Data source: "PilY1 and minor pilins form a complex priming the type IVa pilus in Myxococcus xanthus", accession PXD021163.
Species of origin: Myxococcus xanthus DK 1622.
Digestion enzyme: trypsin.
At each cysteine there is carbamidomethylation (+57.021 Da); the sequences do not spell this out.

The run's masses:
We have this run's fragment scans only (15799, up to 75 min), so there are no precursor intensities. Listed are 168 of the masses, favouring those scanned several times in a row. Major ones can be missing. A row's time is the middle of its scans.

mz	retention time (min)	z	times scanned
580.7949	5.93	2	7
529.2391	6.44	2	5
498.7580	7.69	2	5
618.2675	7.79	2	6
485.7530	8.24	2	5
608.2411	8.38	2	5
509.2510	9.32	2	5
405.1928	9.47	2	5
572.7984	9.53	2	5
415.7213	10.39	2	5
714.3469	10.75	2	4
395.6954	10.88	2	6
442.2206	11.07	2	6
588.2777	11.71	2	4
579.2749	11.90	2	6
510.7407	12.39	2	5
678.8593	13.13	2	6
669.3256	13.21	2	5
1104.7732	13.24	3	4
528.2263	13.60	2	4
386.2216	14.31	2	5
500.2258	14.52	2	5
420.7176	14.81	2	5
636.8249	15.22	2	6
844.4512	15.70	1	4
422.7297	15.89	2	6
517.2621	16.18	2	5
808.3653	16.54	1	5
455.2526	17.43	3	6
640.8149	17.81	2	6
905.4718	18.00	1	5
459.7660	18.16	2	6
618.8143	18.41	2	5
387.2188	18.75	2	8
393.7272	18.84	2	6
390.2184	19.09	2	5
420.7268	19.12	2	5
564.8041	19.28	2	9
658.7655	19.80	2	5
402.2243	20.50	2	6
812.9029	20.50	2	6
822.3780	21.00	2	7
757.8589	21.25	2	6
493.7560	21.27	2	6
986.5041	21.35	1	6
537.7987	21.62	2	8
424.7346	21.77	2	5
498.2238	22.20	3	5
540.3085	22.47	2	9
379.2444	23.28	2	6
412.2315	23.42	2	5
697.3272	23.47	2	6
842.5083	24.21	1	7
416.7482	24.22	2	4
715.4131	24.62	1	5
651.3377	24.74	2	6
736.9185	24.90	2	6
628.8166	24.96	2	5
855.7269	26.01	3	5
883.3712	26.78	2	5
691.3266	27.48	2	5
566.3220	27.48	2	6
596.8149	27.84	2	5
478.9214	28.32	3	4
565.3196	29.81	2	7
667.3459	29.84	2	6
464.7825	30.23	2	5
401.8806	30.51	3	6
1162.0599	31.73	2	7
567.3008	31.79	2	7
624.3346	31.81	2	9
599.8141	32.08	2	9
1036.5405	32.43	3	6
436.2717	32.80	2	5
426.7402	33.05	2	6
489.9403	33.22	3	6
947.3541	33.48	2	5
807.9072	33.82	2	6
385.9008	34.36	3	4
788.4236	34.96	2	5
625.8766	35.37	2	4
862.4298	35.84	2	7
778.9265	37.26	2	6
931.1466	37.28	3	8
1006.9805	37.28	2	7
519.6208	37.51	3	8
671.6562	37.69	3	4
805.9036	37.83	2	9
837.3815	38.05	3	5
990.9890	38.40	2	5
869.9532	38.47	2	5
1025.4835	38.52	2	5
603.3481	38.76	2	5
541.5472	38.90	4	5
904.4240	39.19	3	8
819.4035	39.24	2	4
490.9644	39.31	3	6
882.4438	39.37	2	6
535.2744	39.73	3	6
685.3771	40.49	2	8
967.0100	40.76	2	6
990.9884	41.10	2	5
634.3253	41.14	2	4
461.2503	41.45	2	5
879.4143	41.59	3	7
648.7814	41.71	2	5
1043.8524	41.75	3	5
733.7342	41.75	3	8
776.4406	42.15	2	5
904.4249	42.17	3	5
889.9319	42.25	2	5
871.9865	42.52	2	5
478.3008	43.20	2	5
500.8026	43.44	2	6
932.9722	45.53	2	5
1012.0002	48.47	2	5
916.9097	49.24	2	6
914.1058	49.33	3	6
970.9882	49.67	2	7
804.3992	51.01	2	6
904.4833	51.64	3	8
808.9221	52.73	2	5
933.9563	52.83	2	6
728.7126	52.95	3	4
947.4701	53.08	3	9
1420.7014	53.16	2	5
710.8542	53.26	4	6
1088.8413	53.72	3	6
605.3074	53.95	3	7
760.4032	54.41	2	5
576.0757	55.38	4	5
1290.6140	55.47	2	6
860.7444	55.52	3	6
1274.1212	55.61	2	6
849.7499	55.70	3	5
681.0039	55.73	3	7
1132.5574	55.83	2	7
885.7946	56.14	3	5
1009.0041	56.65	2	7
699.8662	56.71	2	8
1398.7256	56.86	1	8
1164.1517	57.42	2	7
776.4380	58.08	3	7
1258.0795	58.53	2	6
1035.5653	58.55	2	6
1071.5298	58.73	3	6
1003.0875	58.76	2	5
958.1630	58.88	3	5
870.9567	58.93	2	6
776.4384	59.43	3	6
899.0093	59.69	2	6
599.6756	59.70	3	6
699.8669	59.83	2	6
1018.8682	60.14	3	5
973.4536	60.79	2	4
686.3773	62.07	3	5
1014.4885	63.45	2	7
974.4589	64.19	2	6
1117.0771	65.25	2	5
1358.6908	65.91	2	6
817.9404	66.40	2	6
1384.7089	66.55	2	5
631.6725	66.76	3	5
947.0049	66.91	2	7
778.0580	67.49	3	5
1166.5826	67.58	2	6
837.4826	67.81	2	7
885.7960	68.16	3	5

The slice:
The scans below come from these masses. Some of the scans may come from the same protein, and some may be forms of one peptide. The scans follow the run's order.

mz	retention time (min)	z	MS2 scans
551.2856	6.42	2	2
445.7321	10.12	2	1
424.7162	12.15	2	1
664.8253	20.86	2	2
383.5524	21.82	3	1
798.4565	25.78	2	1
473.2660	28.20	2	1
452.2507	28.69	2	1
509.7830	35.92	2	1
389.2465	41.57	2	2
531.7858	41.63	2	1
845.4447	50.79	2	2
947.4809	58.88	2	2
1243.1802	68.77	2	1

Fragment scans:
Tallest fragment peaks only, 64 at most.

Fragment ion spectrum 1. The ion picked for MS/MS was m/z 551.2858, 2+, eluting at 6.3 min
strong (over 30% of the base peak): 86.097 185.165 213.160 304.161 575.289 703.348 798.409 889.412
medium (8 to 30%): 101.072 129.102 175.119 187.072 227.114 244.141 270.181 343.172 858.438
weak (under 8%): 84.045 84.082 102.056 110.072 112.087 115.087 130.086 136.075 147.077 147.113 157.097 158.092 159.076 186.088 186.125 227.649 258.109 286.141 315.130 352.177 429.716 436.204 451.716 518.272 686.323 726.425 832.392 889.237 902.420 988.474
Interpreted peaks:
mz,ion
175.12,y_1
703.35,y_6
352.18,y_6^2
832.39,y_7
889.41,y_8
988.47,y_9
213.16,b_2
270.18,b_3
158.09,y_1-17
686.32,y_6-17
343.17,y_6-18^2
436.20,y_8-18^2
185.17,a_2
129.10,internal VG-28
157.10,internal VG
159.08,internal SA
187.07,internal GE
84.05,immonium E-18
86.10,immonium L/I
102.06,immonium E
112.09,immonium R-17
Possible sequences:
- LVGESPSAWR: favoured

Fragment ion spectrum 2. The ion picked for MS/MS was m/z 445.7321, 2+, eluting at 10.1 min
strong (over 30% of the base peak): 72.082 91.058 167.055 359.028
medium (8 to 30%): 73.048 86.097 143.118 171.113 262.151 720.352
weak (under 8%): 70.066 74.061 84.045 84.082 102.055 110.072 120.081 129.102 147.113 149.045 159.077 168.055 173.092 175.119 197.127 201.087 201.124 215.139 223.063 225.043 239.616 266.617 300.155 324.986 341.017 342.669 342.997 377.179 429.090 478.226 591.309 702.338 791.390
Interpreted peaks:
mz,ion
175.12,y_1
262.15,y_2
377.18,y_3
478.23,y_4
239.62,y_4^2
591.31,y_5
720.35,y_6
791.39,y_7
171.11,b_2
300.16,b_3
702.34,y_6-18
143.12,a_2
72.08,immonium V
74.06,immonium T
84.05,immonium E-18
86.10,immonium L/I
102.06,immonium E
Possible sequences:
- VAELTDSR: secure

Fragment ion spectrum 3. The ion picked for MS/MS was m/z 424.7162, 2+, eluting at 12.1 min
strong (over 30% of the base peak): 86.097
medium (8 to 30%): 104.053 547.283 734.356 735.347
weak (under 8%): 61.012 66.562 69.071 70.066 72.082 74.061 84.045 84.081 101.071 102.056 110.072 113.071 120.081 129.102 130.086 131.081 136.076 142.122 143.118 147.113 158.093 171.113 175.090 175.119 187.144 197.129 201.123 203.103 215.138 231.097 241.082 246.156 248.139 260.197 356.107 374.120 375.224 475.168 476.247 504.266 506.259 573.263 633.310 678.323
Interpreted peaks:
mz,ion
175.12,y_1
246.16,y_2
476.25,y_4
547.28,y_5
678.32,y_6
735.35,y_7
171.11,b_2
158.09,y_1-17
143.12,a_2
203.10,internal TE-28
231.10,internal TE
74.06,immonium T
84.05,immonium E-18
86.10,immonium L/I
102.06,immonium E
104.05,immonium M
Possible sequences:
- LGMATEAR: secure

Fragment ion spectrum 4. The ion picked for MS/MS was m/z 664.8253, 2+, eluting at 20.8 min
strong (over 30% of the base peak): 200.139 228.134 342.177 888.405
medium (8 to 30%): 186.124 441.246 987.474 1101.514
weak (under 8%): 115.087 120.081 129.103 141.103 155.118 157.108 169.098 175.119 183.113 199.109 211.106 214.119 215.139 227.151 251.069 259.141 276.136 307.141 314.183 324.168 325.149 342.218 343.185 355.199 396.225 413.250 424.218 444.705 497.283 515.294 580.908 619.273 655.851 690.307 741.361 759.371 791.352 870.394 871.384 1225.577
Interpreted peaks:
mz,ion
619.27,y_5
690.31,y_6
791.35,y_7
888.41,y_8
444.71,y_8^2
987.47,y_9
1101.51,y_10
228.13,b_2
342.18,b_3
441.25,b_4
870.39,y_8-18
871.38,y_8-17
211.11,b_2-17
324.17,b_3-18
325.15,b_3-17
424.22,b_4-17
200.14,a_2
314.18,a_3
413.25,a_4
186.12,internal NV-28
199.11,internal PT
214.12,internal NV
497.28,internal PTAAR
Possible sequences:
- NLNVPTAARDEE: secure

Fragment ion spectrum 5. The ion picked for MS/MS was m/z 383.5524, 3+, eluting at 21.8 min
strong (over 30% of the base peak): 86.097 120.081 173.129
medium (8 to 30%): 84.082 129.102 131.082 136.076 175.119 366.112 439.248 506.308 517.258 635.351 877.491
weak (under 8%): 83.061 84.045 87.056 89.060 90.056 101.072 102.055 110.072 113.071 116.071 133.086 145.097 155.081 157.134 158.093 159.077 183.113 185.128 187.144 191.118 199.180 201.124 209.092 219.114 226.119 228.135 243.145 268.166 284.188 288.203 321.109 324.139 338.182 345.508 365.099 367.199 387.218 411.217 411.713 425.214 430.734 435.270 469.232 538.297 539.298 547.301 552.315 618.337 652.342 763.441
Interpreted peaks:
mz,ion
175.12,y_1
288.20,y_2
435.27,y_3
506.31,y_4
635.35,y_5
763.44,y_6
877.49,y_7
439.25,y_7^2
159.08,b_2
158.09,y_1-17
430.73,y_7-17^2
131.08,a_2
173.13,internal SI-28
183.11,internal SI-18
191.12,internal AF-28
201.12,internal SI
219.11,internal AF
228.14,internal IN
243.15,internal NK
84.05,immonium E-18
84.08,immonium K-17
86.10,immonium L/I
87.06,immonium N
102.06,immonium E
120.08,immonium F
Possible sequences:
- ASINKEAFLR: secure

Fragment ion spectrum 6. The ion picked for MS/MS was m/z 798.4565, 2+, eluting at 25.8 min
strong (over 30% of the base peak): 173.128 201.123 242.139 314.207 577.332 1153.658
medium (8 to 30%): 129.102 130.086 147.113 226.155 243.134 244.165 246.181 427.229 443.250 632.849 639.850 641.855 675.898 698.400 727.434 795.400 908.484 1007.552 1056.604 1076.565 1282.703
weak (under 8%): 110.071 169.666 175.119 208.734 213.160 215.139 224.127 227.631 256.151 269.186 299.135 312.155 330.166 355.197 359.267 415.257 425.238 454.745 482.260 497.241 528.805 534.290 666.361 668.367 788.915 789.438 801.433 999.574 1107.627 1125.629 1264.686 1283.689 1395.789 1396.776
Interpreted peaks:
mz,ion
147.11,y_1
246.18,y_2
359.27,y_3
727.43,y_7
999.57,y_10
1056.60,y_11
528.81,y_11^2
1153.66,y_12
577.33,y_12^2
1282.70,y_13
641.86,y_13^2
1395.79,y_14
698.40,y_14^2
201.12,b_2
314.21,b_3
443.25,b_4
129.10,y_1-18
130.09,y_1-17
1264.69,y_13-18
632.85,y_13-18^2
425.24,b_4-18
173.13,a_2
415.26,a_4
213.16,internal VL
215.14,internal LE-28
226.16,internal KP
243.13,internal LE
299.14,internal PGGS
427.23,internal PGGSK
482.26,internal PAAEL
Possible sequences:
- TVLEPGGSKPAAELVK: secure

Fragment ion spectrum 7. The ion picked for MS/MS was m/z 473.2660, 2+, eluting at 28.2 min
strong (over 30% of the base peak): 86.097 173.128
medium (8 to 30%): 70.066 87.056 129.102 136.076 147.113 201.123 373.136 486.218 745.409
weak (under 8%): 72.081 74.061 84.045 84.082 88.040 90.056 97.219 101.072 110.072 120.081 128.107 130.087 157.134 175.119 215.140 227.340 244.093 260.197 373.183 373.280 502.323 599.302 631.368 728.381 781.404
Interpreted peaks:
mz,ion
147.11,y_1
260.20,y_2
373.28,y_3
502.32,y_4
631.37,y_5
745.41,y_6
201.12,b_2
129.10,y_1-18
130.09,y_1-17
728.38,y_6-17
781.40,b_7-18
173.13,a_2
244.09,internal NE
373.14,internal NEE
486.22,internal LNEE
84.05,immonium E-18
84.08,immonium K-17
86.10,immonium L/I
87.06,immonium N
Possible sequences:
- SLNEELLK: secure

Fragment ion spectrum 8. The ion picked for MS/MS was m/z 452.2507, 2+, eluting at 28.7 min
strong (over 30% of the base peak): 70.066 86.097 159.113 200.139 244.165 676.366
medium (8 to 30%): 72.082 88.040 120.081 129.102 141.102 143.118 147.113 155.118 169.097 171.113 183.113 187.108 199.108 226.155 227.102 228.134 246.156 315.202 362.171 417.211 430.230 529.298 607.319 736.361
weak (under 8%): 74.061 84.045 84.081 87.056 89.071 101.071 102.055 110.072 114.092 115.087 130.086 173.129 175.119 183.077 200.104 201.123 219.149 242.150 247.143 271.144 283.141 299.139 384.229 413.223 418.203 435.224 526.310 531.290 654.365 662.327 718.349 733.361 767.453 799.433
Interpreted peaks:
mz,ion
147.11,y_1
244.17,y_2
315.20,y_3
430.23,y_4
529.30,y_5
676.37,y_6
228.13,b_2
129.10,y_1-18
130.09,y_1-17
226.16,y_2-18
87.06,a_1
200.14,a_2
141.10,internal AP-28
169.10,internal AP
219.15,internal FV-28
247.14,internal FV
362.17,internal FVD
70.07,immonium P
72.08,immonium V
84.08,immonium K-17
86.10,immonium L/I
88.04,immonium D
120.08,immonium F
Possible sequences:
- NIFVDAPK: secure

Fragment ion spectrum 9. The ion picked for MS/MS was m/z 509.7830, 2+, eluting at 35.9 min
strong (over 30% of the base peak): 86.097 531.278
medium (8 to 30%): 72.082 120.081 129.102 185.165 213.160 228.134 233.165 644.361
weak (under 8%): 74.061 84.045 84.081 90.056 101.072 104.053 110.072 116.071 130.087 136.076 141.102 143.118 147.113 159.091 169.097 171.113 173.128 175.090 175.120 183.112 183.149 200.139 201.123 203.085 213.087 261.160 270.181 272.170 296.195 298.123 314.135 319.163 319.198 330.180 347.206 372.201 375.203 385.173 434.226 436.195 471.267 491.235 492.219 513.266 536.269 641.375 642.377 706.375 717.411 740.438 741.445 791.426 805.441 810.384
Interpreted peaks:
mz,ion
147.11,y_1
319.20,y_3
434.23,y_4
531.28,y_5
644.36,y_6
791.43,y_7
228.13,b_3
375.20,b_4
129.10,y_1-18
130.09,y_1-17
201.12,y_2-17
513.27,y_5-18
200.14,a_3
347.21,a_4
143.12,internal GL-28
171.11,internal GL
213.09,internal PD
233.17,internal LF-28
261.16,internal LF
314.14,internal PDT
385.17,internal PDTA
74.06,immonium T
84.08,immonium K-17
86.10,immonium L/I
120.08,immonium F
Possible sequences:
- GGLFIPDTAK: secure

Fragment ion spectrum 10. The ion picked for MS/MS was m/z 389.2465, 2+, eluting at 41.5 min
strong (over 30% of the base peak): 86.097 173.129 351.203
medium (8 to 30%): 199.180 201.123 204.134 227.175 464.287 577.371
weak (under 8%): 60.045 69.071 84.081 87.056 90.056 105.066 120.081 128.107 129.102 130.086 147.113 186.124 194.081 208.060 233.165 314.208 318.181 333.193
Interpreted peaks:
mz,ion
147.11,y_1
204.13,y_2
351.20,y_3
464.29,y_4
577.37,y_5
201.12,b_2
314.21,b_3
129.10,y_1-18
130.09,y_1-17
186.12,y_2-18
333.19,y_3-18
60.05,a_1
173.13,a_2
199.18,internal II-28
227.18,internal II
318.18,internal LFG
84.08,immonium K-17
86.10,immonium L/I
120.08,immonium F
Possible sequences:
- SIILFGK: secure

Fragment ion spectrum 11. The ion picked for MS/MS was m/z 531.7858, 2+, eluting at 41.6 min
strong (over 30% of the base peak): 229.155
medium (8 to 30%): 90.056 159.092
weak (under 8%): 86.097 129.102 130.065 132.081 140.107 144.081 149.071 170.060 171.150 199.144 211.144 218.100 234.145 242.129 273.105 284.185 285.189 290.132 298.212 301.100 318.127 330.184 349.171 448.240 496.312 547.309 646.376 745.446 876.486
Interpreted peaks:
mz,ion
234.15,y_2
349.17,y_3
448.24,y_4
547.31,y_5
646.38,y_6
745.45,y_7
876.49,y_8
318.13,b_2
129.10,y_1-18
290.13,a_2
298.21,internal VVV
330.18,internal MVV
159.09,immonium W
Possible sequences:
- WMVVVVDSK: secure

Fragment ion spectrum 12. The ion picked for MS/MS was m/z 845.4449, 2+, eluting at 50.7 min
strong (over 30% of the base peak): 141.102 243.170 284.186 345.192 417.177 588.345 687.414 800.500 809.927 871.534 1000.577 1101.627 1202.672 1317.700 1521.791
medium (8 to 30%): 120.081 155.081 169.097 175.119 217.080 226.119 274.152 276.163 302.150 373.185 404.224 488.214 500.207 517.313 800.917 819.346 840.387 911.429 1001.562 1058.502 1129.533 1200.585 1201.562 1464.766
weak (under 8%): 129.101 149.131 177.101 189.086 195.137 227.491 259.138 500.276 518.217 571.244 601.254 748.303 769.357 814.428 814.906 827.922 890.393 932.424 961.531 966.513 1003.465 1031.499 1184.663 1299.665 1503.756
Interpreted peaks:
mz,ion
175.12,y_1
276.16,y_2
404.22,y_3
517.31,y_4
588.35,y_5
687.41,y_6
800.50,y_7
871.53,y_8
1000.58,y_9
1101.63,y_10
1202.67,y_11
1317.70,y_12
1464.77,y_13
1521.79,y_14
809.93,y_15^2
169.10,b_2
226.12,b_3
373.19,b_4
488.21,b_5
819.35,b_8
890.39,b_9
1003.47,b_10
259.14,y_2-17
500.28,y_4-17
1184.66,y_11-18
800.92,y_15-18^2
571.24,b_6-18
141.10,a_2
345.19,a_4
155.08,internal PG
189.09,internal DT-28
217.08,internal DT
302.15,internal PGF
417.18,internal PGFD
120.08,immonium F
Possible sequences:
- APGFDTTEALVALQTR: secure

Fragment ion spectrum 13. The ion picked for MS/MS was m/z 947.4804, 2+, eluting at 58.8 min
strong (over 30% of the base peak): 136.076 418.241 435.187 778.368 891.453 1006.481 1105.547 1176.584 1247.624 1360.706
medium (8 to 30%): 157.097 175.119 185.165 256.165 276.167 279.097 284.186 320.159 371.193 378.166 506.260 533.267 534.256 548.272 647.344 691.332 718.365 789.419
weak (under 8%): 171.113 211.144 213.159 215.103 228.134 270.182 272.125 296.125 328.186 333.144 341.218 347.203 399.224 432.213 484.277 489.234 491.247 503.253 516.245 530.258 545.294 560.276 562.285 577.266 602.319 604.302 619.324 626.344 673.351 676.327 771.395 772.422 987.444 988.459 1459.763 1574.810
Interpreted peaks:
mz,ion
175.12,y_1
276.17,y_2
347.20,y_3
418.24,y_4
533.27,y_5
604.30,y_6
691.33,y_7
778.37,y_8
891.45,y_9
1006.48,y_10
1105.55,y_11
1176.58,y_12
1247.62,y_13
1360.71,y_14
1459.76,y_15
1574.81,y_16
157.10,b_2
320.16,b_3
435.19,b_4
534.26,b_5
647.34,b_6
789.42,b_8
516.25,b_5-18
506.26,a_5
171.11,internal AV
185.17,internal VL-28
213.16,internal VL
215.10,internal DV
256.17,internal LAA
279.10,internal YD
328.19,internal DVL
378.17,internal VYD
399.22,internal DVLA
491.25,internal YDVL
136.08,immonium Y
Possible sequences:
- GVYDVLAAVDLSSADAATR: secure

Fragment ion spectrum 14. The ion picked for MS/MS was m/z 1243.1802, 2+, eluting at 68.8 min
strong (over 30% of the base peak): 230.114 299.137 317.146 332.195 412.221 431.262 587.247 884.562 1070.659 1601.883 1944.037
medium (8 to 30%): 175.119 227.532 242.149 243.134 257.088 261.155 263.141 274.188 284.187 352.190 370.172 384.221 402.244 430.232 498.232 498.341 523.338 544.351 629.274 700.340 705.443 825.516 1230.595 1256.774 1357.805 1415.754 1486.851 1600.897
Interpreted peaks:
mz,ion
261.16,y_2
332.20,y_3
431.26,y_4
544.35,y_5
884.56,y_8
1070.66,y_10
1256.77,y_12
1357.81,y_13
1486.85,y_14
1600.90,y_15
230.11,b_2
317.15,b_3
430.23,b_4
299.14,b_3-18
412.22,b_4-18
Possible sequences:
- TQSLINDINETSVSVLNLIVANK: secure

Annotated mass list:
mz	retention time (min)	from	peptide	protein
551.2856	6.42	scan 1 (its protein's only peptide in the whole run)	LVGESPSAWR (uncertain)	Transcriptional regulator, AraC family (Q1DEM4), if the peptide is right (rests on one peptide)
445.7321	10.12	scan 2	VAELTDSR	DUF4920 domain-containing protein (Q1DCB1)
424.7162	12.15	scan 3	LGMATEAR	Peptidase, M3 (Thimet oligopeptidase) family (Q1CWK6)
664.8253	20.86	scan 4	NLNVPTAARDEE	MotA/TolQ/ExbB proton channel family protein (Q1CX94)
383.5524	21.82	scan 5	ASINKEAFLR	MotA/TolQ/ExbB proton channel family protein (Q1CX94)
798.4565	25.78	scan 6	TVLEPGGSKPAAELVK	Peptidase, M3 (Thimet oligopeptidase) family (Q1CWK6)
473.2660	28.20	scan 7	SLNEELLK	Peptidase, M3 (Thimet oligopeptidase) family (Q1CWK6)
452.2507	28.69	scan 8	NIFVDAPK	Uncharacterized protein (Q1D118)
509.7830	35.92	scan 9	GGLFIPDTAK	groES
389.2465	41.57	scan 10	SIILFGK	MotA/TolQ/ExbB proton channel family protein (Q1CX94)
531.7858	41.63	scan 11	WMVVVVDSK	Uncharacterized protein (Q1D118)
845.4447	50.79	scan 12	APGFDTTEALVALQTR	Peptidase, M3 (Thimet oligopeptidase) family (Q1CWK6)
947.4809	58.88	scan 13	GVYDVLAAVDLSSADAATR	Peptidase, M3 (Thimet oligopeptidase) family (Q1CWK6)
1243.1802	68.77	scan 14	TQSLINDINETSVSVLNLIVANK	MotA/TolQ/ExbB proton channel family protein (Q1CX94)

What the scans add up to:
- Scans 3, 6, 7, 12 and 13: 5 peptides of Peptidase, M3 (Thimet oligopeptidase) family (MXAN_7104, Q1CWK6). These scans cover residues 100-118, 145-152, 277-284, 533-548 and 610-625 of its 644 residues.
- Scans 4, 5, 10 and 14: 4 peptides of MotA/TolQ/ExbB proton channel family protein (MXAN_6862, Q1CX94). These scans cover residues 55-71, 207-229 and 234-245 of its 245 residues.
- Scans 8 and 11: 2 peptides of Uncharacterized protein (MXAN_5512, Q1D118). These scans cover residues 151-158 and 188-196 of its 196 residues.